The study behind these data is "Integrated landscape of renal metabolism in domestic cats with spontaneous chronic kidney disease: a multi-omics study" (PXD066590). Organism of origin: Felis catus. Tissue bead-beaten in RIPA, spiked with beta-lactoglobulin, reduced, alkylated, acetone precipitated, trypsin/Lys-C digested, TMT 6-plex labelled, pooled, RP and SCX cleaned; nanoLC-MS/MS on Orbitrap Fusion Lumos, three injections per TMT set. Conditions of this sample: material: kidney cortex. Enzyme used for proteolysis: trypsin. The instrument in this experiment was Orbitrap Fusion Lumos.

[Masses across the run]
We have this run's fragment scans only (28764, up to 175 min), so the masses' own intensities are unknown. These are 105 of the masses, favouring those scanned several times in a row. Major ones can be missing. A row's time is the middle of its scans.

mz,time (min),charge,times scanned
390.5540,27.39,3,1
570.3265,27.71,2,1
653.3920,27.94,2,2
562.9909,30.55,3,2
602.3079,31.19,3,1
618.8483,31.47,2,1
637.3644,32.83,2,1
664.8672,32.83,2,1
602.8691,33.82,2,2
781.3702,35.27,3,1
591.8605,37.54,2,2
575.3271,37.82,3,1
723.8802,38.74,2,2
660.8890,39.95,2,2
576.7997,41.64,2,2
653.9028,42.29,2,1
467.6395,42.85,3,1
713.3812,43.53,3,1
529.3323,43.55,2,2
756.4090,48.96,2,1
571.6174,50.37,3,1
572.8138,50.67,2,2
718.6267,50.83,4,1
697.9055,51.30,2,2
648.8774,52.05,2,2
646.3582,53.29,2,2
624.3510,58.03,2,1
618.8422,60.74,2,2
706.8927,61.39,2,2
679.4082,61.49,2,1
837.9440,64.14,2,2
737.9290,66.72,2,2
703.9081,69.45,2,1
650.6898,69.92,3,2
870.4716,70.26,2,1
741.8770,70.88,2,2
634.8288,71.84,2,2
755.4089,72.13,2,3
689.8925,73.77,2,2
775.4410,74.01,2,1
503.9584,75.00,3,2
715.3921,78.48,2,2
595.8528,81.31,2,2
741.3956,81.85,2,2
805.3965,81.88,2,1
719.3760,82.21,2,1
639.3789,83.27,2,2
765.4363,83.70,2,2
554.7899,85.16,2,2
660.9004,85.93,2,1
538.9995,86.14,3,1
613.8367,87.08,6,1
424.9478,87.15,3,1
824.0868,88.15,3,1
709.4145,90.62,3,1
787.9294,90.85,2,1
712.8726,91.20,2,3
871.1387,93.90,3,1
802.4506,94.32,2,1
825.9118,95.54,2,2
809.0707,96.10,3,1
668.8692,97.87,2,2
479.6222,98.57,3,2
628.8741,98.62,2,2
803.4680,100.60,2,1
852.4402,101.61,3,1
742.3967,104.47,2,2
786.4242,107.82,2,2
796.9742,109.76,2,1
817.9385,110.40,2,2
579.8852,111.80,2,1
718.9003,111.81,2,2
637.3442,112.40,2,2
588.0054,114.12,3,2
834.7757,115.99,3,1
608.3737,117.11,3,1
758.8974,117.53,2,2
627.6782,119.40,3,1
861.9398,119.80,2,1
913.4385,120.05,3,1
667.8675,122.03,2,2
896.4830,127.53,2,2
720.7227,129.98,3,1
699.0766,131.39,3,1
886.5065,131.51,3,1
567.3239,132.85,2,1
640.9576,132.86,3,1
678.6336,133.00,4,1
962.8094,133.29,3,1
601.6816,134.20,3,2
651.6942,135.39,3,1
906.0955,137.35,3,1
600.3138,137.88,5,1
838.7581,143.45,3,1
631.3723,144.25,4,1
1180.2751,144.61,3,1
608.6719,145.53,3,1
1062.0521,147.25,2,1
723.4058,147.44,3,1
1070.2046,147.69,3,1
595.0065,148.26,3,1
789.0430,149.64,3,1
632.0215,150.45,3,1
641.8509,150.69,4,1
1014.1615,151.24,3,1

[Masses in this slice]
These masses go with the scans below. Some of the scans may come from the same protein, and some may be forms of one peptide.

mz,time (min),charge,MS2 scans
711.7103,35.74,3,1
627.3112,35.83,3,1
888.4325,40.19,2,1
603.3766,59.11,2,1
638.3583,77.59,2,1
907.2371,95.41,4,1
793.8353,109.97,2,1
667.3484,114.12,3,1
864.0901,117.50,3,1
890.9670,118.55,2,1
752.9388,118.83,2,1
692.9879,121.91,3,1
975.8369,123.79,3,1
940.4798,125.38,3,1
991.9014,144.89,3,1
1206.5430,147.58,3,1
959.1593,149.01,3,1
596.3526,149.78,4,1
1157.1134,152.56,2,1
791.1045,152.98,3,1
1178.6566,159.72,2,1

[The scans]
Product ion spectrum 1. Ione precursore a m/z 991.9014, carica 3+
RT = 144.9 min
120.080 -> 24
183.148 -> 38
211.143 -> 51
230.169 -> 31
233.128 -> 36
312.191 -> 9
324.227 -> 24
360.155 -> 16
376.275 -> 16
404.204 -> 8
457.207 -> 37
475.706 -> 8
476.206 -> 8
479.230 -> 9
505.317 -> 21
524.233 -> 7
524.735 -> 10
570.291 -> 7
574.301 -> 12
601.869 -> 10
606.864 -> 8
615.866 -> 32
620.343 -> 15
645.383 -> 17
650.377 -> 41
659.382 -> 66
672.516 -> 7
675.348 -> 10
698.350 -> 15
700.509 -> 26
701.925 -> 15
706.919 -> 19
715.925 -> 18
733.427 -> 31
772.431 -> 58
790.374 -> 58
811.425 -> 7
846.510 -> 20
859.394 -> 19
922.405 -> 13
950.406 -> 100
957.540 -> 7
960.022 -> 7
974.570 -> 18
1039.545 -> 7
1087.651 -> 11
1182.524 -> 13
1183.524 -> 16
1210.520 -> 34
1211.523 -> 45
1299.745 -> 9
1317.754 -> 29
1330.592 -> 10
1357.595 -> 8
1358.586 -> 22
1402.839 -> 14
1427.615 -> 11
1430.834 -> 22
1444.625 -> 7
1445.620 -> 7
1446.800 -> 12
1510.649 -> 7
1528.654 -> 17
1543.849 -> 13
Sequence: [TMT6plex]-IK[TMT6plex]PGSMGTSIPPFDIQIIDEK[TMT6plex]
Conf.: near certain
Other contenders: nothing close
From: medium-chain acyl-CoA ligase (ACSM1, A0ABI7Z394)
Labelled peaks: 376.275 = y1 +K[TMT6plex] | 505.317 = y2 +E | 620.343 = y3 +D | 733.427 = y4 +I | 846.510 = y5 +I | 974.570 = y6 +Q | 1087.651 = y7 +I | 1446.800 = y10 +PFD | 1543.849 = y11 +P | 772.431 = y11++ | 700.509 = b2 +[TMT6plex]-IK[TMT6plex] | 615.866 = b8++ | 1317.754 = b9 +S | 659.382 = b9++ | 1430.834 = b10 +I | 715.925 = b10++ | 957.540 = y6-NH3 | 606.864 = b8-H2O++ | 1299.745 = b9-H2O | 650.377 = b9-H2O++ | 706.919 = b10-H2O++ | 672.516 = a2 | 1402.839 = a10 | 360.155 = internal-PFD | 457.207 = internal-PPFD | 570.291 = internal-PPFDI | 698.350 = internal-PPFDIQ | 120.080 = imm F | 230.169 = tag ion

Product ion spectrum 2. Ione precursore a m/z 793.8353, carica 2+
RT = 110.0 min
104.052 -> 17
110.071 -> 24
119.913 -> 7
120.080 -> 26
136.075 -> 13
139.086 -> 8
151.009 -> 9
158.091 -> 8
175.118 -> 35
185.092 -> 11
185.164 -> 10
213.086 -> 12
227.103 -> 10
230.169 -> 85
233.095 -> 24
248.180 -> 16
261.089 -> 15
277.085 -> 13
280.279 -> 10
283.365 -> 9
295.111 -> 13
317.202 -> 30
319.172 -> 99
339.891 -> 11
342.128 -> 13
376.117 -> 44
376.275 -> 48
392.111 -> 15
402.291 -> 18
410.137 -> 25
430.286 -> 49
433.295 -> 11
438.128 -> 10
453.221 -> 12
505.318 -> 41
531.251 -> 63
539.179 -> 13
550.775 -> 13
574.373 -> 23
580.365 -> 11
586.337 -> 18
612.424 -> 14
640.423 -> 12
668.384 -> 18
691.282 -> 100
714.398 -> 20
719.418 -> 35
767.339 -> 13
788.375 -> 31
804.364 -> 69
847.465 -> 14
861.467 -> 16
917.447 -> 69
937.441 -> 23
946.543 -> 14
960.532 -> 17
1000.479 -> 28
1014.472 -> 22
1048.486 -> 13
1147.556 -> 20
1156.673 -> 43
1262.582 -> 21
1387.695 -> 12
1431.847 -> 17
Sequence: M[Oxidation]EDFMLLC[Carbamidomethyl]PDGSR
Conf.: near certain
Other contenders: nothing close
From: Serotransferrin (TF, A0ABI7XZV6)
Labelled peaks: 175.118 = y1 +R | 319.172 = y3 +GS | 531.251 = y5 +PD | 691.282 = y6 +C[Carbamidomethyl] | 804.364 = y7 +L | 917.447 = y8 +L | 1048.486 = y9 +M | 277.085 = b2 +M[Oxidation]E | 392.111 = b3 +D | 539.179 = b4 +F | 158.091 = y1-NH3 | 213.086 = b2-CH4SO | 104.052 = imm M | 120.080 = imm F

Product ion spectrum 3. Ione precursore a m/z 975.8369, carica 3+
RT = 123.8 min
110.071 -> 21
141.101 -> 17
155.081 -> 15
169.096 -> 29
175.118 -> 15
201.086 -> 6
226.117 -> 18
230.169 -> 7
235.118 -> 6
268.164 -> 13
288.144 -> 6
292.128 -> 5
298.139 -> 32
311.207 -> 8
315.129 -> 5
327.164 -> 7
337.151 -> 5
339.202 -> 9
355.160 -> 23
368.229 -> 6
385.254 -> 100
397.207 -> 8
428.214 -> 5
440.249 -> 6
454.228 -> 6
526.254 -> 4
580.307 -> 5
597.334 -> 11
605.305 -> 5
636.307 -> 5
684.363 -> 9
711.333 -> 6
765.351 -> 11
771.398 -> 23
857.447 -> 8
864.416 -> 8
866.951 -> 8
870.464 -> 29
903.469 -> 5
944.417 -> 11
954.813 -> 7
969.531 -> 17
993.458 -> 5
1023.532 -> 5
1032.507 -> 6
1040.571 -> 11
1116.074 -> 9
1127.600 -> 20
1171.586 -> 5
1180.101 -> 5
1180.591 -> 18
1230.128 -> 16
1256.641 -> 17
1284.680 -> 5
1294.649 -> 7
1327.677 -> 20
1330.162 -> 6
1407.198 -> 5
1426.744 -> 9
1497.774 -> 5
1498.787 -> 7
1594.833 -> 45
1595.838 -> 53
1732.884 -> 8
Sequence: IGPAEVENALAEHPAVAESAVVSSPDPIR
Conf.: near certain
Other contenders: nothing close
From: medium-chain acyl-CoA ligase (ACSM1, A0ABI7Z394)
Labelled peaks: 175.118 = y1 +R | 385.254 = y3 +PI | 597.334 = y5 +PD | 684.363 = y6 +S | 771.398 = y7 +S | 870.464 = y8 +V | 969.531 = y9 +V | 1040.571 = y10 +A | 1127.600 = y11 +S | 1256.641 = y12 +E | 1327.677 = y13 +A | 1426.744 = y14 +V | 1497.774 = y15 +A | 1594.833 = y16 +P | 1180.101 = y23++ | 268.164 = b3 +IGP | 339.202 = b4 +A | 368.229 = y3-NH3 | 580.307 = y5-NH3 | 1023.532 = y10-NH3 | 857.447 = y17-H2O++ | 1171.586 = y23-NH3++ | 311.207 = a4 | 141.101 = internal-PA-CO | 155.081 = internal-GP | 169.096 = internal-PA | 201.086 = internal-AE | 226.117 = internal-GPA | 235.118 = internal-HP | 298.139 = internal-PAE | 315.129 = internal-ENA | 355.160 = internal-GPAE | 397.207 = internal-PAEV | 428.214 = internal-ENAL | 110.071 = imm H | 1498.787 = y15 13C | 1595.838 = y16 13C

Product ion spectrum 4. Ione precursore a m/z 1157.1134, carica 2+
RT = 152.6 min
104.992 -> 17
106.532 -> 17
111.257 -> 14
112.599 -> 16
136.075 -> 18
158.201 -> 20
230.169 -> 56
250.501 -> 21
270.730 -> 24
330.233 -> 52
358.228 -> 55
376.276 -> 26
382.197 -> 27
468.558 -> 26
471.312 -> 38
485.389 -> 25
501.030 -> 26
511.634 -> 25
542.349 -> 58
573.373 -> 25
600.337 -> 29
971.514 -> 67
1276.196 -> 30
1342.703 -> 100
Sequence: [TMT6plex]-QLAAGWDPC[Carbamidomethyl]EVLLSNALAR
Conf.: toss-up
Other contenders: nothing close
From: Lysosomal alpha-mannosidase (MAN2B1, O46432), if the peptide is right
Labelled peaks: 1342.703 = y12 | 358.228 = b1 +[TMT6plex]-Q | 471.312 = b2 +L | 542.349 = b3 +A | 971.514 = b7 | 330.233 = a1 | 230.169 = tag ion

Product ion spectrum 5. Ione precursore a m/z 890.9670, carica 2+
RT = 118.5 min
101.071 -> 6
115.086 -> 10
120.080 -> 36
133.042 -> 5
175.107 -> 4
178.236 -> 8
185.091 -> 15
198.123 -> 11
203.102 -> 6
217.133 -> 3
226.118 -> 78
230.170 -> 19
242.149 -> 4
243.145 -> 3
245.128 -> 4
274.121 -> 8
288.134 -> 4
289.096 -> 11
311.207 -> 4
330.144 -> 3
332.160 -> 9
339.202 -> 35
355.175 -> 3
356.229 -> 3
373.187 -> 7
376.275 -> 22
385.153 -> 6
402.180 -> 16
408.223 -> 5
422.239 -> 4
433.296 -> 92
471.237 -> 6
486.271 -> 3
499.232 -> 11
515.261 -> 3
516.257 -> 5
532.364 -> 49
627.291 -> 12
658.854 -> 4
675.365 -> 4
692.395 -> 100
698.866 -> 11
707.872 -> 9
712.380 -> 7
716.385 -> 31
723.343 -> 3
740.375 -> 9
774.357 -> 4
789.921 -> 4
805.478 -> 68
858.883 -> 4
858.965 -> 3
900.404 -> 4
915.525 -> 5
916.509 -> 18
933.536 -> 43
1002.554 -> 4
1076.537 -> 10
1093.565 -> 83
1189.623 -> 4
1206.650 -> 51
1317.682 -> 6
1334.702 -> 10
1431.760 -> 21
Sequence: TTFPQLC[Carbamidomethyl]QLC[Carbamidomethyl]VGK[TMT6plex]
Conf.: near certain
Other contenders: nothing close
From: Serotransferrin (TF, A0ABI7XZV6)
Labelled peaks: 376.275 = y1 +K[TMT6plex] | 433.296 = y2 +G | 532.364 = y3 +V | 692.395 = y4 +C[Carbamidomethyl] | 805.478 = y5 +L | 933.536 = y6 +Q | 1093.565 = y7 +C[Carbamidomethyl] | 1206.650 = y8 +L | 1334.702 = y9 +Q | 1431.760 = y10 +P | 716.385 = y10++ | 789.921 = y11++ +F | 203.102 = b2 +TT | 675.365 = y4-NH3 | 916.509 = y6-NH3 | 1076.537 = y7-NH3 | 1189.623 = y8-NH3 | 1317.682 = y9-NH3 | 707.872 = y10-NH3++ | 185.091 = b2-H2O | 332.160 = b3-H2O | 175.107 = a2 | 198.123 = internal-PQ-CO | 217.133 = internal-FP-CO | 226.118 = internal-PQ | 242.149 = internal-QL | 245.128 = internal-FP | 274.121 = internal-LC[Carbamidomethyl] | 289.096 = internal-C[Carbamidomethyl]Q | 339.202 = internal-PQL | 373.187 = internal-FPQ | 402.180 = internal-QLC[Carbamidomethyl] | 486.271 = internal-FPQL | 499.232 = internal-PQLC[Carbamidomethyl] | 515.261 = internal-LC[Carbamidomethyl]QL | 627.291 = internal-PQLC[Carbamidomethyl]Q | 740.375 = internal-PQLC[Carbamidomethyl]QL | 101.071 = imm Q | 120.080 = imm F | 133.042 = imm C(cam) | 230.170 = tag ion

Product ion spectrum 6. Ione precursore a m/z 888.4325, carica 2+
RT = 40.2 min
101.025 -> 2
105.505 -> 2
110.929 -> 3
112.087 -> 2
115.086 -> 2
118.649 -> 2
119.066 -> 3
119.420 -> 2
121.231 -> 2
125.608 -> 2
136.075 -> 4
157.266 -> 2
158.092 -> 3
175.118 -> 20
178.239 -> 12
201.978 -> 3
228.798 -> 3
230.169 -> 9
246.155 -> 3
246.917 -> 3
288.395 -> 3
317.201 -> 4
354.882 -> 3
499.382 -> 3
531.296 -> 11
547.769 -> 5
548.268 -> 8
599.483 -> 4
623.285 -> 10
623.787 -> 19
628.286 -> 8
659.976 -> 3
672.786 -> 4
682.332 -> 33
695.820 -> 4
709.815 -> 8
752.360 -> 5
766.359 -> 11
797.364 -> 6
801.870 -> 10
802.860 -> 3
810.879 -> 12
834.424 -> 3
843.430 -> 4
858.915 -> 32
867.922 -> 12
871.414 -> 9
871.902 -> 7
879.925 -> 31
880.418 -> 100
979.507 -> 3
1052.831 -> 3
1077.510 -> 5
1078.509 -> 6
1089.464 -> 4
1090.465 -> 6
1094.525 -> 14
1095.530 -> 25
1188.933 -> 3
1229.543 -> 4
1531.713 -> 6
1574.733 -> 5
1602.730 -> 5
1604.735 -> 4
Sequence: [TMT6plex]-SVDRYEDC[Carbamidomethyl]YLAR
Conf.: near certain
Other contenders: nothing close
From: Serotransferrin (TF, A0ABI7XZV6)
Labelled peaks: 175.118 = y1 +R | 246.155 = y2 +A | 682.332 = y5 +C[Carbamidomethyl]YL | 797.364 = y6 +D | 1089.464 = y8 +YE | 623.285 = y9++ +R | 317.201 = b1 +[TMT6plex]-S | 531.296 = b3 +VD | 979.507 = b6 +RYE | 1094.525 = b7 +D | 547.769 = b7++ | 158.092 = y1-NH3 | 1077.510 = b7-NH3 | 879.925 = p-NH3++ | 112.087 = imm R-NH3 | 136.075 = imm Y | 230.169 = tag ion | 1078.509 = b7-NH3 13C

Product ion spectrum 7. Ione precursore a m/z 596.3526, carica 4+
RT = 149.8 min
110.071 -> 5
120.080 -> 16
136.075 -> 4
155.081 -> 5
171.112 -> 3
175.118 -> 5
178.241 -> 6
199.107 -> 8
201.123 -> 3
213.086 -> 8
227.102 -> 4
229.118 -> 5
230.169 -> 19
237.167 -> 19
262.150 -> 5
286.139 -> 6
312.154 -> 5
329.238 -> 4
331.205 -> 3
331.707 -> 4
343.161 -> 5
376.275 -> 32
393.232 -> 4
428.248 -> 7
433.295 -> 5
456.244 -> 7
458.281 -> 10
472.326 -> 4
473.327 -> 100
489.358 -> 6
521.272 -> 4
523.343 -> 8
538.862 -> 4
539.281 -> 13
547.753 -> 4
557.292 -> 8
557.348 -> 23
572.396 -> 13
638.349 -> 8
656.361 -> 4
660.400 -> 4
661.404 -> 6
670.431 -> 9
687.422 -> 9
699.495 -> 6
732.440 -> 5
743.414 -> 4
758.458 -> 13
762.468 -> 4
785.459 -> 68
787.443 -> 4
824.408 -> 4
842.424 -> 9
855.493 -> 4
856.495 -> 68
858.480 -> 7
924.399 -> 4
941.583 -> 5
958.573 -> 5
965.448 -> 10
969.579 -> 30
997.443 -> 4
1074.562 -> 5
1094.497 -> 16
Sequence: [TMT6plex]-VEVLDAIPTSGLTVADVPK[TMT6plex]
Conf.: near certain
Other contenders: nothing close
From: 1-acylglycerol-3-phosphate O-acyltransferase (AGPAT2, A0ABI8A931)
Labelled peaks: 376.275 = y1 +K[TMT6plex] | 473.327 = y2 +P | 237.167 = y2++ | 572.396 = y3 +V | 687.422 = y4 +D | 758.458 = y5 +A | 958.573 = y7 +TV | 329.238 = b1 +[TMT6plex]-V | 458.281 = b2 +E | 557.348 = b3 +V | 670.431 = b4 +L | 785.459 = b5 +D | 856.495 = b6 +A | 969.579 = b7 +I | 941.583 = a7 | 171.112 = internal-GL | 199.107 = internal-PT | 201.123 = internal-TV | 229.118 = internal-EV | 286.139 = internal-PTS | 312.154 = internal-DVP | 343.161 = internal-PTSG | 456.244 = internal-PTSGL | 557.292 = internal-PTSGLT | 230.169 = tag ion

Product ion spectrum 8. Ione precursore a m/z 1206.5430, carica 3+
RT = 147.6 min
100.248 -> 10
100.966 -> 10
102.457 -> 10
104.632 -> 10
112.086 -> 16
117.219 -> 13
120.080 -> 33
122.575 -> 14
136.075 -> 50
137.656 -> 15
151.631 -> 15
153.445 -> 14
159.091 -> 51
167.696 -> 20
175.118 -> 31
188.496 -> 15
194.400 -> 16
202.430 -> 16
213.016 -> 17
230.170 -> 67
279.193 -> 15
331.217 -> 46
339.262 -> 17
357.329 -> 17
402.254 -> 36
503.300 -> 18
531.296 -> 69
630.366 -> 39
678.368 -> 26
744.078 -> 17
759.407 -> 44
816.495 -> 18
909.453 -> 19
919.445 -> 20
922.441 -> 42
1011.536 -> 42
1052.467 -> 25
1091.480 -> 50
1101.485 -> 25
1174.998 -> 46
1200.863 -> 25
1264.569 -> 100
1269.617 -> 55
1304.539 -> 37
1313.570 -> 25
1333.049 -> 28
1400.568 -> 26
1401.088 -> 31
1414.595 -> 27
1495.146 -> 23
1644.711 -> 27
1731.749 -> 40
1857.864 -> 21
Sequence: [TMT6plex]-TAEVEC[Carbamidomethyl]GDFYNSGDRATMDEEGYIWFLGR
Conf.: very likely
Other contenders: nothing close
From: medium-chain acyl-CoA ligase (ACSM1, A0ABI7Z394)
Labelled peaks: 175.118 = y1 +R | 678.368 = y5 | 1011.536 = y8 +GYI | 1269.617 = y10 +EE | 922.441 = y15++ | 331.217 = b1 +[TMT6plex]-T | 402.254 = b2 +A | 531.296 = b3 +E | 630.366 = b4 +V | 759.407 = b5 +E | 919.445 = b6 +C[Carbamidomethyl] | 1091.480 = b8 +GD | 1174.998 = b19++ | 503.300 = a3 | 1200.863 = p-NH3+++ | 112.086 = imm R-NH3 | 120.080 = imm F | 136.075 = imm Y | 159.091 = imm W | 230.170 = tag ion

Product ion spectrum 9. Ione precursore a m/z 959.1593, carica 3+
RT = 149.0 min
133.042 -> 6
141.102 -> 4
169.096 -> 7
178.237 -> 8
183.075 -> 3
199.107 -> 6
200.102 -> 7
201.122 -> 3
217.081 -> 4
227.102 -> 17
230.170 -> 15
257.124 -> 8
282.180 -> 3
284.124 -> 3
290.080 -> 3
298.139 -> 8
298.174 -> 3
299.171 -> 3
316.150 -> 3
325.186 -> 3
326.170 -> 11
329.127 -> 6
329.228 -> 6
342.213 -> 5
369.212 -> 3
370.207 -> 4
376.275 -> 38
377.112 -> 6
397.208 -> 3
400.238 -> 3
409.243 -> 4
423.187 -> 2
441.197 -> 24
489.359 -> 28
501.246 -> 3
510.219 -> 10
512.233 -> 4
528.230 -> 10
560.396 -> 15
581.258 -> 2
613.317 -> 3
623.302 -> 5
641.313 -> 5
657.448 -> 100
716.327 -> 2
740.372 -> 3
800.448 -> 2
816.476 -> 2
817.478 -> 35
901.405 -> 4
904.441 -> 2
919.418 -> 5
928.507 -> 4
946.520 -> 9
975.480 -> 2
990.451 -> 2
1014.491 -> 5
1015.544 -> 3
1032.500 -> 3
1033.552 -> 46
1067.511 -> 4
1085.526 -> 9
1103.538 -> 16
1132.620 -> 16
Sequence: AQGIMTTDTLAPEVDSLVSEC[Carbamidomethyl]PALK[TMT6plex]
Conf.: near certain
Other contenders: nothing close
From: medium-chain acyl-CoA ligase (ACSM1, A0ABI7Z394)
Labelled peaks: 376.275 = y1 +K[TMT6plex] | 489.359 = y2 +L | 560.396 = y3 +A | 657.448 = y4 +P | 329.228 = y4++ | 817.478 = y5 +C[Carbamidomethyl] | 409.243 = y5++ | 946.520 = y6 +E | 1033.552 = y7 +S | 1132.620 = y8 +V | 200.102 = b2 +AQ | 257.124 = b3 +G | 370.207 = b4 +I | 501.246 = b5 +M | 919.418 = b9 | 1032.500 = b10 +L | 1103.538 = b11 +A | 800.448 = y5-NH3 | 928.507 = y6-H2O | 1015.544 = y7-H2O | 183.075 = b2-NH3 | 901.405 = b9-H2O | 1014.491 = b10-H2O | 1085.526 = b11-H2O | 342.213 = a4 | 141.102 = internal-AP-CO | 169.096 = internal-AP | 199.107 = internal-PE-CO | 201.122 = internal-SL | 217.081 = internal-TD | 227.102 = internal-PE | 282.180 = internal-LAP | 290.080 = internal-EC[Carbamidomethyl] | 298.139 = internal-APE | 299.171 = internal-QGI | 316.150 = internal-DSL | 326.170 = internal-PEV | 329.127 = internal-C[Carbamidomethyl]PA | 377.112 = internal-SEC[Carbamidomethyl] | 397.208 = internal-APEV | 441.197 = internal-PEVD | 528.230 = internal-PEVDS | 641.313 = internal-PEVDSL | 133.042 = imm C(cam) | 230.170 = tag ion

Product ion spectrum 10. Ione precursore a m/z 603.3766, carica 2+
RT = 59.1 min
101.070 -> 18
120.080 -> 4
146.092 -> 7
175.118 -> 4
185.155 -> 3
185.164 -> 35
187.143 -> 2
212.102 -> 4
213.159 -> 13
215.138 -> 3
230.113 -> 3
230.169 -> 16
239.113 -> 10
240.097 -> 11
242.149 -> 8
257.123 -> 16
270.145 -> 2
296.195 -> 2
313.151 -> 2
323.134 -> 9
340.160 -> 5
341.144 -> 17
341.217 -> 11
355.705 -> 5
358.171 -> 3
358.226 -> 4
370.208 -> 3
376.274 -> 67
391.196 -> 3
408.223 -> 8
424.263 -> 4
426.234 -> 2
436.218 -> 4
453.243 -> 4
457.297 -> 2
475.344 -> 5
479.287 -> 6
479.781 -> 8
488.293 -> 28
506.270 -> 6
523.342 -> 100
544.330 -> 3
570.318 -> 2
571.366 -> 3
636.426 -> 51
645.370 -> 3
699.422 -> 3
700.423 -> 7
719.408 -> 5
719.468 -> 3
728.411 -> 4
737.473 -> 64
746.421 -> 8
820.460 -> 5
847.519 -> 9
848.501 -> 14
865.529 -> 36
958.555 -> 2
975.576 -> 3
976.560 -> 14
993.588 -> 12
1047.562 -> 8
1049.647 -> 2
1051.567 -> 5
Sequence: VIQQTLFK[TMT6plex]
Conf.: near certain
Other contenders: nothing close
From: medium-chain acyl-CoA ligase (ACSM1, A0ABI7Z394)
Labelled peaks: 376.274 = y1 +K[TMT6plex] | 523.342 = y2 +F | 636.426 = y3 +L | 737.473 = y4 +T | 865.529 = y5 +Q | 993.588 = y6 +Q | 213.159 = b2 +VI | 341.217 = b3 +Q | 570.318 = b5 +QT | 719.468 = y4-H2O | 847.519 = y5-H2O | 848.501 = y5-NH3 | 424.263 = y5-H2O++ | 975.576 = y6-H2O | 976.560 = y6-NH3 | 488.293 = y6-H2O++ | 185.164 = a2 | 187.143 = internal-TL-CO | 212.102 = internal-QT-H2O | 215.138 = internal-TL | 230.113 = internal-QT | 242.149 = internal-IQ | 257.123 = internal-QQ | 340.160 = internal-QQT-H2O | 358.171 = internal-QQT | 370.208 = internal-IQQ | 101.070 = imm Q | 120.080 = imm F | 230.169 = tag ion

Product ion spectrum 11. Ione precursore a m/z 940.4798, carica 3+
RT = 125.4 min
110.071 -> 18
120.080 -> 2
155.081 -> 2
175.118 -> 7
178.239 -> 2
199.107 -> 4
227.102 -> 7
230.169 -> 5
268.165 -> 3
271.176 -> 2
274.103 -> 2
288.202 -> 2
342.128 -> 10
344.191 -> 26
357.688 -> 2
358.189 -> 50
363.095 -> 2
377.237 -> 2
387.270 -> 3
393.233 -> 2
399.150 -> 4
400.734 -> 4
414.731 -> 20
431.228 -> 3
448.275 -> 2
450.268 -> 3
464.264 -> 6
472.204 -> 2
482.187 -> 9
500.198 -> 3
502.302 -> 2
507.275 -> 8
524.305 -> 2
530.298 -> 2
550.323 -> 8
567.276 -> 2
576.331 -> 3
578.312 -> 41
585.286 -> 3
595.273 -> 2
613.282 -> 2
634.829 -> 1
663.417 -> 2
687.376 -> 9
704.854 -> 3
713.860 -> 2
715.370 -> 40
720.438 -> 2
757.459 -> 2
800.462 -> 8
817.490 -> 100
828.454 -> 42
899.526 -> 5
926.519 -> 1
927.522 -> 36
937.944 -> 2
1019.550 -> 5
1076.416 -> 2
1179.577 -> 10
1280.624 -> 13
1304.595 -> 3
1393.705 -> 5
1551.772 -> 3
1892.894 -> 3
Sequence: [TMT6plex]-YNAHLVPEDGTLTC[Carbamidomethyl]SDPGIYVLR
Conf.: near certain
Other contenders: nothing close
From: SEC14 like lipid binding 2 (SEC14L2, A0ABI7YGJ0)
Labelled peaks: 175.118 = y1 +R | 288.202 = y2 +L | 387.270 = y3 +V | 663.417 = y5 +IY | 720.438 = y6 +G | 817.490 = y7 +P | 1019.550 = y9 +SD | 1179.577 = y10 +C[Carbamidomethyl] | 1280.624 = y11 +T | 1393.705 = y12 +L | 1551.772 = y14 +GT | 1892.894 = y17 +PED | 393.233 = b1 +[TMT6plex]-Y | 507.275 = b2 +N | 578.312 = b3 +A | 715.370 = b4 +H | 358.189 = b4++ | 828.454 = b5 +L | 414.731 = b5++ | 927.522 = b6 +V | 464.264 = b6++ | 634.829 = b9++ +PED | 713.860 = b11++ +GT | 271.176 = y2-NH3 | 800.462 = y7-NH3 | 400.734 = y7-NH3++ | 937.944 = y17-H2O++ | 704.854 = b11-H2O++ | 687.376 = a4 | 899.526 = a6 | 155.081 = internal-PG | 199.107 = internal-PE-CO | 227.102 = internal-PE | 268.165 = internal-PGI | 274.103 = internal-DGT | 342.128 = internal-PED | 363.095 = internal-C[Carbamidomethyl]SD | 399.150 = internal-PEDG | 431.228 = internal-PGIY | 500.198 = internal-PEDGT | 530.298 = internal-PGIYV | 613.282 = internal-PEDGTL | 110.071 = imm H | 230.169 = tag ion

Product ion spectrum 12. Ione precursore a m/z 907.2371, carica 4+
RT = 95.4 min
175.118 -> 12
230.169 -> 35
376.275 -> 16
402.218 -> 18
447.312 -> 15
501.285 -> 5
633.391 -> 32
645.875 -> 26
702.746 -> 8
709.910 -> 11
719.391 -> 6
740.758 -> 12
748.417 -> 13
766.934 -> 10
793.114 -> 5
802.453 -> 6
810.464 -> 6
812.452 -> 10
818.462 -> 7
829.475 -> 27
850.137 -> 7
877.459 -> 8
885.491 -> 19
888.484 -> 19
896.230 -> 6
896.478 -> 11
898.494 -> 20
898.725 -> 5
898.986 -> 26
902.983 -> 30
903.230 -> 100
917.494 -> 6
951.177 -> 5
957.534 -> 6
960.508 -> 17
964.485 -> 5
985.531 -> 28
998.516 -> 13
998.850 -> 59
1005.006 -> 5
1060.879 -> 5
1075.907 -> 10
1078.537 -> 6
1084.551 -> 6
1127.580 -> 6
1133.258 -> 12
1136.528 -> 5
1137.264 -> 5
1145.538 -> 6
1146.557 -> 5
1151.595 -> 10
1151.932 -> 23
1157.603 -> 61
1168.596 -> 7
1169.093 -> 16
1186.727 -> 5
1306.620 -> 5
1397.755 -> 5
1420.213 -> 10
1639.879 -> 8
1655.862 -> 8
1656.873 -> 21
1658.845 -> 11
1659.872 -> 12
Sequence: [TMT6plex]-GDVAFVK[TMT6plex]DQTVK[TMT6plex]ENTGGNNSEDWAK[TMT6plex]
Conf.: near certain
Other contenders: nothing close
From: Serotransferrin (TF, A0ABI7XZV6)
Labelled peaks: 376.275 = y1 +K[TMT6plex] | 447.312 = y2 +A | 633.391 = y3 +W | 748.417 = y4 +D | 877.459 = y5 +E | 964.485 = y6 +S | 1078.537 = y7 +N | 1306.620 = y10 +GGN | 1168.596 = y17++ | 402.218 = b2 +[TMT6plex]-GD | 501.285 = b3 +V | 719.391 = b5 +AF | 818.462 = b6 +V | 645.875 = b8++ +K[TMT6plex]D | 709.910 = b9++ +Q | 793.114 = b16+++ | 850.137 = b18+++ +GN | 998.516 = b22+++ | 902.983 = p-NH3++++ | 230.169 = tag ion | 903.230 = p-NH3++++ 13C | 1169.093 = y17++ 13C

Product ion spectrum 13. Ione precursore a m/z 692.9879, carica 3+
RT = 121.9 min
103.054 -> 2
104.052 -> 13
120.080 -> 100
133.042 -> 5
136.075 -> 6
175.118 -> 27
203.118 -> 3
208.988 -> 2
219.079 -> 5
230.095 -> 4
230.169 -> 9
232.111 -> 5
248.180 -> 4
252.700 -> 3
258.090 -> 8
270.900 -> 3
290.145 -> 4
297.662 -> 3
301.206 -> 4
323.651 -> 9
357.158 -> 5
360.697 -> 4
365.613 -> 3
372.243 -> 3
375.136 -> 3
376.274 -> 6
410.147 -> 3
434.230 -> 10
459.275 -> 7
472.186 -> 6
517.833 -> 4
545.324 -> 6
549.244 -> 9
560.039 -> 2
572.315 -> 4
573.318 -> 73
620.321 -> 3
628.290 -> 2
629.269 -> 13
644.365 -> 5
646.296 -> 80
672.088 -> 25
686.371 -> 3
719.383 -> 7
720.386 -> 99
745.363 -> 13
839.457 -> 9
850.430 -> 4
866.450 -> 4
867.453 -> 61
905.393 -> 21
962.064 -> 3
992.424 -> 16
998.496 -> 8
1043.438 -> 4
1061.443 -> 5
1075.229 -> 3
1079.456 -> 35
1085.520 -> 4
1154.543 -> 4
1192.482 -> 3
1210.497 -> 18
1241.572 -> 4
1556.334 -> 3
Sequence: [TMT6plex]-AASNFFMSSC[Carbamidomethyl]VPC[Carbamidomethyl]VDR
Conf.: near certain
Other contenders: nothing close
From: Serotransferrin (TF, A0ABI7XZV6)
Labelled peaks: 175.118 = y1 +R | 290.145 = y2 +D | 549.244 = y4 +C[Carbamidomethyl]V | 646.296 = y5 +P | 323.651 = y5++ | 745.363 = y6 +V | 905.393 = y7 +C[Carbamidomethyl] | 992.424 = y8 +S | 1079.456 = y9 +S | 1210.497 = y10 +M | 301.206 = b1 +[TMT6plex]-A | 372.243 = b2 +A | 459.275 = b3 +S | 573.318 = b4 +N | 720.386 = b5 +F | 867.453 = b6 +F | 998.496 = b7 +M | 1085.520 = b8 +S | 628.290 = y5-H2O | 629.269 = y5-NH3 | 1061.443 = y9-H2O | 1192.482 = y10-H2O | 850.430 = b6-NH3 | 1154.543 = b9-H2O | 545.324 = a4 | 839.457 = a6 | 219.079 = internal-MS | 230.095 = internal-PC[Carbamidomethyl]-CO | 258.090 = internal-PC[Carbamidomethyl] | 357.158 = internal-C[Carbamidomethyl]VP | 472.186 = internal-PC[Carbamidomethyl]VD | 104.052 = imm M | 120.080 = imm F | 133.042 = imm C(cam) | 230.169 = tag ion

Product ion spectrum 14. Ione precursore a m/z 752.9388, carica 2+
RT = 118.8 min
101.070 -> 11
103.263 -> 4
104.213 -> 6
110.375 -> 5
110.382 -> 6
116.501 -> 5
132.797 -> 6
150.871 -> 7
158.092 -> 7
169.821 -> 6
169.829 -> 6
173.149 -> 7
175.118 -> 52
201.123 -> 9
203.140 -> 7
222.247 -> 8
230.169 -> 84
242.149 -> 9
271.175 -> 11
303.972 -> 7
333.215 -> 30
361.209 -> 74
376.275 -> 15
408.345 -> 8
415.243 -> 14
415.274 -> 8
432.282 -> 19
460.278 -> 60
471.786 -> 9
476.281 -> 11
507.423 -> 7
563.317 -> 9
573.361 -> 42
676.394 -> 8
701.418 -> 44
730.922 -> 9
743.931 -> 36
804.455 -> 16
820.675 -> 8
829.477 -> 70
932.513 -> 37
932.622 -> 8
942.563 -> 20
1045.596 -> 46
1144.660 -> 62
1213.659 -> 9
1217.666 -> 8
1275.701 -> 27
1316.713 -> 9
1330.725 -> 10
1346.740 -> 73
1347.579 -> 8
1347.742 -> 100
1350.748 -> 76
Sequence: [TMT6plex]-MVLQQISTSLR
Conf.: near certain
Other contenders: nothing close
From: medium-chain acyl-CoA ligase (ACSM1, A0ABI7Z394)
Labelled peaks: 175.118 = y1 +R | 476.281 = y4 +TSL | 563.317 = y5 +S | 676.394 = y6 +I | 804.455 = y7 +Q | 932.513 = y8 +Q | 1045.596 = y9 +L | 1144.660 = y10 +V | 361.209 = b1 +[TMT6plex]-M | 460.278 = b2 +V | 573.361 = b3 +L | 701.418 = b4 +Q | 829.477 = b5 +Q | 942.563 = b6 +I | 1217.666 = b9 +STS | 158.092 = y1-NH3 | 271.175 = y2-NH3 | 333.215 = a1 | 432.282 = a2 | 743.931 = p-H2O++ | 201.123 = internal-IS | 242.149 = internal-LQ | 101.070 = imm Q | 230.169 = tag ion

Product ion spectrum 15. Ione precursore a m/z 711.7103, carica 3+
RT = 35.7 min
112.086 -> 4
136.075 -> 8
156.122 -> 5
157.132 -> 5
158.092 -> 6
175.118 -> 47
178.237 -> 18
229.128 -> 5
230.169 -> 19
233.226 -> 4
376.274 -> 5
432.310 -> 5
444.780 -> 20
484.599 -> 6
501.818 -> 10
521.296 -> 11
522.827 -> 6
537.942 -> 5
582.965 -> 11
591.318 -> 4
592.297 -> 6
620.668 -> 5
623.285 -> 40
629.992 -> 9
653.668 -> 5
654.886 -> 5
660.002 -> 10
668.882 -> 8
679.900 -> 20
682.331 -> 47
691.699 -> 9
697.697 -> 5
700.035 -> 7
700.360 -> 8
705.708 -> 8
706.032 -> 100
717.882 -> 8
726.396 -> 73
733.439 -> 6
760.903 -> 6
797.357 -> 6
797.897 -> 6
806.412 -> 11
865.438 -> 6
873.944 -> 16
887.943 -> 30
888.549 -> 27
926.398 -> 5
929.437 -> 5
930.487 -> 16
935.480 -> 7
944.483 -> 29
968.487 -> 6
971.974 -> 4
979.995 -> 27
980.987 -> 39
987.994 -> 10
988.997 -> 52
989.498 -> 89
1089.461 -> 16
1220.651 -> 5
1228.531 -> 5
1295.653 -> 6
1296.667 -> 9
Against scan 6, the neutral mass is about 357.26 Da heavier. The peaks in common include scan 6's y1, y5, y6, y8 and y9++. Moved by the same mass, divided by the ion's charge: that scan's b3 to 888.549 (b4 here), b7++ to 726.396 (b8++ here).
Sequence: [TMT6plex]-K[TMT6plex]SVDRYEDC[Carbamidomethyl]YLAR
Conf.: near certain
Other contenders: nothing close
From: Serotransferrin (TF, A0ABI7XZV6)
Labelled peaks: 175.118 = y1 +R | 682.331 = y5 | 797.357 = y6 +D | 926.398 = y7 +E | 1089.461 = y8 +Y | 623.285 = y9++ +R | 888.549 = b4 | 444.780 = b4++ | 522.827 = b5++ +R | 668.882 = b7++ +YE | 726.396 = b8++ +D | 806.412 = b9++ +C[Carbamidomethyl] | 887.943 = b10++ +Y | 944.483 = b11++ +L | 979.995 = b12++ +A | 158.092 = y1-NH3 | 229.128 = y2-NH3 | 1228.531 = y9-NH3 | 717.882 = b8-NH3++ | 797.897 = b9-NH3++ | 935.480 = b11-H2O++ | 705.708 = p-H2O+++ | 706.032 = p-NH3+++ | 112.086 = imm R-NH3 | 136.075 = imm Y | 230.169 = tag ion

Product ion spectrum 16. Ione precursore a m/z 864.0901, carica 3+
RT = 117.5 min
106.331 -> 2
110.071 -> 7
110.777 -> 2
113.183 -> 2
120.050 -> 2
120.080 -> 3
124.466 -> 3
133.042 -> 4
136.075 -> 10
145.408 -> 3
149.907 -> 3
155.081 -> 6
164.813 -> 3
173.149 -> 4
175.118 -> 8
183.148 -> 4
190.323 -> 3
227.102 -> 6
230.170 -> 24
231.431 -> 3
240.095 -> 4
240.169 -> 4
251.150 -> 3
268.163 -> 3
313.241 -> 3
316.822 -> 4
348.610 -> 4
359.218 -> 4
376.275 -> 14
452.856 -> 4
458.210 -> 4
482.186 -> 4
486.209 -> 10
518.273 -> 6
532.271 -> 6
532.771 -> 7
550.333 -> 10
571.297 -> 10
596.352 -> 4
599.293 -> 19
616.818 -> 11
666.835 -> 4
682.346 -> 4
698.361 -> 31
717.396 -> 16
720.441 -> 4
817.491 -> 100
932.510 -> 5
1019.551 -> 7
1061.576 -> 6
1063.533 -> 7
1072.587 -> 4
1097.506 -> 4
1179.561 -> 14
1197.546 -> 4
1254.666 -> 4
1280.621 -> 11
Relative to scan 11, the neutral mass is about 229.17 Da lighter. Shared peaks include that scan's y1, y6, y7, y9 and y11. Moved by the same mass: scan 11's b4 to 486.209, b5 to 599.293, b6 to 698.361.
Sequence: YNAHLVPEDGTLTC[Carbamidomethyl]SDPGIYVLR
Conf.: near certain
Other contenders: nothing close
From: SEC14 like lipid binding 2 (SEC14L2, A0ABI7YGJ0)
Labelled peaks: 175.118 = y1 +R | 550.333 = y4 +YVL | 720.441 = y6 +GI | 817.491 = y7 +P | 932.510 = y8 +D | 1019.551 = y9 +S | 1280.621 = y11 +TC[Carbamidomethyl] | 486.209 = b4 | 599.293 = b5 +L | 698.361 = b6 +V | 1197.546 = b11 | 458.210 = a4 | 571.297 = a5 | 155.081 = internal-PG | 227.102 = internal-PE | 251.150 = internal-HL | 268.163 = internal-PGI | 110.071 = imm H | 133.042 = imm C(cam) | 136.075 = imm Y

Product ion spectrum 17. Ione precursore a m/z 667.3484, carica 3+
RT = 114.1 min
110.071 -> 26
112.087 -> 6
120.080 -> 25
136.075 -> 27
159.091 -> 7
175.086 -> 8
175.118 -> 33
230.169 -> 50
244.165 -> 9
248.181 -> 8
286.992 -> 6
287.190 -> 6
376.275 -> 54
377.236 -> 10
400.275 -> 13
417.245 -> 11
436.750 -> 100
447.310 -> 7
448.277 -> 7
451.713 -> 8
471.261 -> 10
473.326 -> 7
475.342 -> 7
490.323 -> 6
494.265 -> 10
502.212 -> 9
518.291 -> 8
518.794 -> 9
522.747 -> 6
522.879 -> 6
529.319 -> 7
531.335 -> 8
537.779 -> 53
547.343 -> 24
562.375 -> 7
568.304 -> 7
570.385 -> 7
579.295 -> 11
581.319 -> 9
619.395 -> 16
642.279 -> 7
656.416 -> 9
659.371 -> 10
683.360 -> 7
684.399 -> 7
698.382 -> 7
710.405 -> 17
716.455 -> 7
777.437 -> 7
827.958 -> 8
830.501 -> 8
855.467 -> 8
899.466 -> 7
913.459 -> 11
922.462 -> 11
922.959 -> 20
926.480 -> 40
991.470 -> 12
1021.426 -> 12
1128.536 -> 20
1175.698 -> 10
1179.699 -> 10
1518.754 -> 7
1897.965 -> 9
Sequence: [TMT6plex]-GLFYTDSN[Deamidated]GREILER
Conf.: near certain
Other contenders: nothing close
From: Lysosomal alpha-mannosidase (MAN2B1, O46432)
Labelled peaks: 175.118 = y1 +R | 417.245 = y3 +LE | 659.371 = y5 +EI | 436.750 = y7++ +GR | 494.265 = y8++ +N[Deamidated] | 537.779 = y9++ +S | 287.190 = b1 +[TMT6plex]-G | 400.275 = b2 +L | 547.343 = b3 +F | 710.405 = b4 +Y | 926.480 = b6 +TD | 1128.536 = b8 +SN[Deamidated] | 913.459 = b14++ | 855.467 = y7-NH3 | 112.087 = imm R-NH3 | 120.080 = imm F | 136.075 = imm Y | 230.169 = tag ion

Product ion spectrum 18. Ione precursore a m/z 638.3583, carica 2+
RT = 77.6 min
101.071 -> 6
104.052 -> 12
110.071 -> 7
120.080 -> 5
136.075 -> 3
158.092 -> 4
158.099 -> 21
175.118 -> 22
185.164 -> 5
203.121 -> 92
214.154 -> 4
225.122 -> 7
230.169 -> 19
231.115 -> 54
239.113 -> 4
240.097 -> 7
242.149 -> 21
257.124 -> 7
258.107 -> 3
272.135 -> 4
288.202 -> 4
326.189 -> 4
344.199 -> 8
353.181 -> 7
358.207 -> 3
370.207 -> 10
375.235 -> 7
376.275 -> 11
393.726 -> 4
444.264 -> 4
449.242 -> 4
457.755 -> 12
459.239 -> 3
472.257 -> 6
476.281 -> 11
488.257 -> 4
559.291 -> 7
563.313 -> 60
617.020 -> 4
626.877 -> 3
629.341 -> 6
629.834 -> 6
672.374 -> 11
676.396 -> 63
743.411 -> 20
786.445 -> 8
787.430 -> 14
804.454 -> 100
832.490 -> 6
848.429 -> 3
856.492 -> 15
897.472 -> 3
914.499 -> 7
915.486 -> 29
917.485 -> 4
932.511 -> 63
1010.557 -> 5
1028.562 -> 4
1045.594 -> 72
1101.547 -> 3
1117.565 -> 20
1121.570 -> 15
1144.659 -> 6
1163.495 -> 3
Compared with scan 14, the neutral mass is about 229.16 Da lighter. The peaks in common include scan 14's y1, y4, y5, y6, y7, y8, y9 and y10. Shifted by that mass: that scan's b2 to 231.115, b3 to 344.199, b4 to 472.257.
Sequence: MVLQQISTSLR
Conf.: near certain
Other contenders: nothing close
From: medium-chain acyl-CoA ligase (ACSM1, A0ABI7Z394)
Labelled peaks: 175.118 = y1 +R | 288.202 = y2 +L | 375.235 = y3 +S | 476.281 = y4 +T | 563.313 = y5 +S | 676.396 = y6 +I | 804.454 = y7 +Q | 932.511 = y8 +Q | 1045.594 = y9 +L | 1144.659 = y10 +V | 231.115 = b2 +MV | 344.199 = b3 +L | 472.257 = b4 +Q | 158.092 = y1-NH3 | 358.207 = y3-NH3 | 786.445 = y7-H2O | 787.430 = y7-NH3 | 393.726 = y7-H2O++ | 914.499 = y8-H2O | 915.486 = y8-NH3 | 457.755 = y8-H2O++ | 1028.562 = y9-NH3 | 326.189 = b3-H2O | 203.121 = a2 | 444.264 = a4 | 214.154 = internal-LQ-CO | 242.149 = internal-LQ | 257.124 = internal-QQ | 370.207 = internal-LQQ | 101.071 = imm Q | 104.052 = imm M

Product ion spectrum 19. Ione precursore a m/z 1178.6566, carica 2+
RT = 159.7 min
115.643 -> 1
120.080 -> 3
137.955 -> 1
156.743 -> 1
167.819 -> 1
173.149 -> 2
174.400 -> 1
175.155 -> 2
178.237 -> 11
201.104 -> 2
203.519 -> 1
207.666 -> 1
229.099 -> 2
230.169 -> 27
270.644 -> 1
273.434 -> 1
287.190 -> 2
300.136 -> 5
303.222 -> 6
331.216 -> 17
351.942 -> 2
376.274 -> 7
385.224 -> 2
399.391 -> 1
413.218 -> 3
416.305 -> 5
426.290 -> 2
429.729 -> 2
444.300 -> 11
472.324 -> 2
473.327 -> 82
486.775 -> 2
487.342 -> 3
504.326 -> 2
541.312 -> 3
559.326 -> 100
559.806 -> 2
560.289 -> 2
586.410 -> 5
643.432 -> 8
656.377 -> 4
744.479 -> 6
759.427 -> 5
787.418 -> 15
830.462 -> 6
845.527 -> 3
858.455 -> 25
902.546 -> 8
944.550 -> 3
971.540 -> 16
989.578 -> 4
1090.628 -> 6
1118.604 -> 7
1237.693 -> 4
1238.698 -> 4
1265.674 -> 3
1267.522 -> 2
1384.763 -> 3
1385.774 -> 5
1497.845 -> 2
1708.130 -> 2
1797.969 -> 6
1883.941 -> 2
Sequence: [TMT6plex]-TLDPMAIFFTSGTTGLPK[TMT6plex] isolated at M+1
Conf.: near certain
Other contenders: nothing close
From: medium-chain acyl-CoA ligase (ACSM1, A0ABI7Z394)
Labelled peaks: 376.274 = y1 +K[TMT6plex] | 473.327 = y2 +P | 586.410 = y3 +L | 643.432 = y4 +G | 744.479 = y5 +T | 845.527 = y6 +T | 902.546 = y7 +G | 989.578 = y8 +S | 1090.628 = y9 +T | 1237.693 = y10 +F | 1384.763 = y11 +F | 1497.845 = y12 +I | 331.216 = b1 +[TMT6plex]-T | 444.300 = b2 +L | 559.326 = b3 +D | 656.377 = b4 +P | 787.418 = b5 +M | 858.455 = b6 +A | 971.540 = b7 +I | 1118.604 = b8 +F | 1265.674 = b9 +F | 426.290 = b2-H2O | 541.312 = b3-H2O | 303.222 = a1 | 416.305 = a2 | 759.427 = a5 | 830.462 = a6 | 201.104 = internal-PM-CO | 229.099 = internal-PM | 300.136 = internal-PMA | 413.218 = internal-PMAI | 560.289 = internal-PMAIF | 120.080 = imm F | 230.169 = tag ion | 1238.698 = y10 13C | 1385.774 = y11 13C

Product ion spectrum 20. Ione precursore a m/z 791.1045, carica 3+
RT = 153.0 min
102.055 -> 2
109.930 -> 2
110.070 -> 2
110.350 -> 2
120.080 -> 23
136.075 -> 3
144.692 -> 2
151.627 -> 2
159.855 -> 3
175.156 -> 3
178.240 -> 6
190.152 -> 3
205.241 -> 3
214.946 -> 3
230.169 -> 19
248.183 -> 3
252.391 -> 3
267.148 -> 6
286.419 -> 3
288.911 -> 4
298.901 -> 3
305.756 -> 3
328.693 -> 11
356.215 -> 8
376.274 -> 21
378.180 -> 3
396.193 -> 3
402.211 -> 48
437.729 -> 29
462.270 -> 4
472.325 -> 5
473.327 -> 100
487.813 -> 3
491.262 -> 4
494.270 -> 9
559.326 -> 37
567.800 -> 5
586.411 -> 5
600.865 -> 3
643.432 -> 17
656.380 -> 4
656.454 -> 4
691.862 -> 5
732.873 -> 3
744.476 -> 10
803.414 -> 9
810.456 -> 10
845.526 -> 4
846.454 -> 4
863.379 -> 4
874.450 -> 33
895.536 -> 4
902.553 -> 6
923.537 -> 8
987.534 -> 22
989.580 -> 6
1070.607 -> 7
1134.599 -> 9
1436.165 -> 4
Sequence: [TMT6plex]-TLDPM[Oxidation]AIFFTSGTTGLPK[TMT6plex]
Conf.: near certain
Other contenders: nothing close
From: medium-chain acyl-CoA ligase (ACSM1, A0ABI7Z394)
Labelled peaks: 376.274 = y1 +K[TMT6plex] | 473.327 = y2 +P | 586.411 = y3 +L | 643.432 = y4 +G | 744.476 = y5 +T | 845.526 = y6 +T | 902.553 = y7 +G | 989.580 = y8 +S | 559.326 = b3 +[TMT6plex]-TLD | 656.380 = b4 +P | 803.414 = b5 +M[Oxidation] | 874.450 = b6 +A | 987.534 = b7 +I | 1134.599 = b8 +F | 810.456 = b6-CH4SO | 923.537 = b7-CH4SO | 1070.607 = b8-CH4SO | 846.454 = a6 | 378.180 = internal-FFT-H2O | 396.193 = internal-FFT | 120.080 = imm F | 230.169 = tag ion

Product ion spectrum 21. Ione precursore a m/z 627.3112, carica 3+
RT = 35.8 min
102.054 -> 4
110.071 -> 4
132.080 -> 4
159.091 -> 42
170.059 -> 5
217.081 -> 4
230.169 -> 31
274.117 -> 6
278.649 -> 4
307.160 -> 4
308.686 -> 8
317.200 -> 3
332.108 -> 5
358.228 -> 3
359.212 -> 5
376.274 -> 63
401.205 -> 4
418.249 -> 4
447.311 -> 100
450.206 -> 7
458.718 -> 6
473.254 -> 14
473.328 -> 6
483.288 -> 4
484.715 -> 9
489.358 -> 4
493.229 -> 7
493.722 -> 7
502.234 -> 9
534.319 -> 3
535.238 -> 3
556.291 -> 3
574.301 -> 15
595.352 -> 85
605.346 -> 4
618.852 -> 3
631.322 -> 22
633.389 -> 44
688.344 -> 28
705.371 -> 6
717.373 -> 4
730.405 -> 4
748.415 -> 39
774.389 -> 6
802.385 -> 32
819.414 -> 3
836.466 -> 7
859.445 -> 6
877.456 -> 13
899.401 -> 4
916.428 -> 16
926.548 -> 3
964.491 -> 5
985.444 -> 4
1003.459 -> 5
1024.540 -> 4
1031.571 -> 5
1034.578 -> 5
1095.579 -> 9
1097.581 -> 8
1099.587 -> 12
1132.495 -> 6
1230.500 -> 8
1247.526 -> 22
Compared with scan 12, this peptide measures about 1746.01 Da lighter. Shared peaks include that scan's y1, y2, y3, y4, y5 and y6.
Sequence: [TMT6plex]-ENTGGNNSEDWAK[TMT6plex]
Conf.: near certain
Other contenders: nothing close
From: Serotransferrin (TF, A0ABI7XZV6)
Labelled peaks: 376.274 = y1 +K[TMT6plex] | 447.311 = y2 +A | 633.389 = y3 +W | 317.200 = y3++ | 748.415 = y4 +D | 877.456 = y5 +E | 964.491 = y6 +S | 359.212 = b1 +[TMT6plex]-E | 473.254 = b2 +N | 574.301 = b3 +T | 631.322 = b4 +G | 688.344 = b5 +G | 802.385 = b6 +N | 916.428 = b7 +N | 1003.459 = b8 +S | 1132.495 = b9 +E | 1247.526 = b10 +D | 308.686 = y3-NH3++ | 730.405 = y4-H2O | 859.445 = y5-H2O | 556.291 = b3-H2O | 899.401 = b7-NH3 | 985.444 = b8-H2O | 1230.500 = b10-NH3 | 774.389 = a6 | 217.081 = internal-SE | 332.108 = internal-SED | 102.054 = imm E | 159.091 = imm W | 230.169 = tag ion

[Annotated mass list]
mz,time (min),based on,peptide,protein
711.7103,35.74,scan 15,[TMT6plex]-K[TMT6plex]SVDRYEDC[Carbamidomethyl]YLAR,Serotransferrin (A0ABI7XZV6)
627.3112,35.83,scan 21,[TMT6plex]-ENTGGNNSEDWAK[TMT6plex],Serotransferrin (A0ABI7XZV6)
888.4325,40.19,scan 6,[TMT6plex]-SVDRYEDC[Carbamidomethyl]YLAR,Serotransferrin (A0ABI7XZV6)
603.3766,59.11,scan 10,VIQQTLFK[TMT6plex],ACSM1
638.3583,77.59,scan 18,MVLQQISTSLR,ACSM1
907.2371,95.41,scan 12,[TMT6plex]-GDVAFVK[TMT6plex]DQTVK[TMT6plex]ENTGGNNSEDWAK[TMT6plex],Serotransferrin (A0ABI7XZV6)
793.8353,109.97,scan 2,M[Oxidation]EDFMLLC[Carbamidomethyl]PDGSR,Serotransferrin (A0ABI7XZV6)
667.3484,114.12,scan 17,[TMT6plex]-GLFYTDSN[Deamidated]GREILER,MAN2B1
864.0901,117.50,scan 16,YNAHLVPEDGTLTC[Carbamidomethyl]SDPGIYVLR,SEC14L2
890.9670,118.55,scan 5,TTFPQLC[Carbamidomethyl]QLC[Carbamidomethyl]VGK[TMT6plex],Serotransferrin (A0ABI7XZV6)
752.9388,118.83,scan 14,[TMT6plex]-MVLQQISTSLR,ACSM1
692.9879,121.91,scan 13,[TMT6plex]-AASNFFMSSC[Carbamidomethyl]VPC[Carbamidomethyl]VDR,Serotransferrin (A0ABI7XZV6)
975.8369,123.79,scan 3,IGPAEVENALAEHPAVAESAVVSSPDPIR,ACSM1
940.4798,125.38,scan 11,[TMT6plex]-YNAHLVPEDGTLTC[Carbamidomethyl]SDPGIYVLR,SEC14L2
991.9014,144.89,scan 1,[TMT6plex]-IK[TMT6plex]PGSMGTSIPPFDIQIIDEK[TMT6plex],ACSM1
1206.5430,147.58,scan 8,[TMT6plex]-TAEVEC[Carbamidomethyl]GDFYNSGDRATMDEEGYIWFLGR,ACSM1
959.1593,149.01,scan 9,AQGIMTTDTLAPEVDSLVSEC[Carbamidomethyl]PALK[TMT6plex],ACSM1
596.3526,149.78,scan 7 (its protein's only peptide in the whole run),[TMT6plex]-VEVLDAIPTSGLTVADVPK[TMT6plex],AGPAT2 (rests on one peptide)
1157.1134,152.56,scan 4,[TMT6plex]-QLAAGWDPC[Carbamidomethyl]EVLLSNALAR (uncertain),"MAN2B1, if the peptide is right"
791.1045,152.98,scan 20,[TMT6plex]-TLDPM[Oxidation]AIFFTSGTTGLPK[TMT6plex],ACSM1
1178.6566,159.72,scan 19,[TMT6plex]-TLDPMAIFFTSGTTGLPK[TMT6plex] isolated at M+1,ACSM1

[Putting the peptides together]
- Scans 1, 3, 8, 9, 10, 14, 18, 19 and 20: 7 peptides of medium-chain acyl-CoA ligase (ACSM1, A0ABI7Z394). These scans cover residues 159-183, 217-234, 301-308, 323-333, 384-404, 439-467 and 479-507 of its 577 residues.
- Scans 2, 5, 6, 12, 13, 15 and 21: 7 peptides of Serotransferrin (TF, A0ABI7XZV6). These scans cover residues 168-196, 257-269, 557-581 and 585-597 of its 708 residues.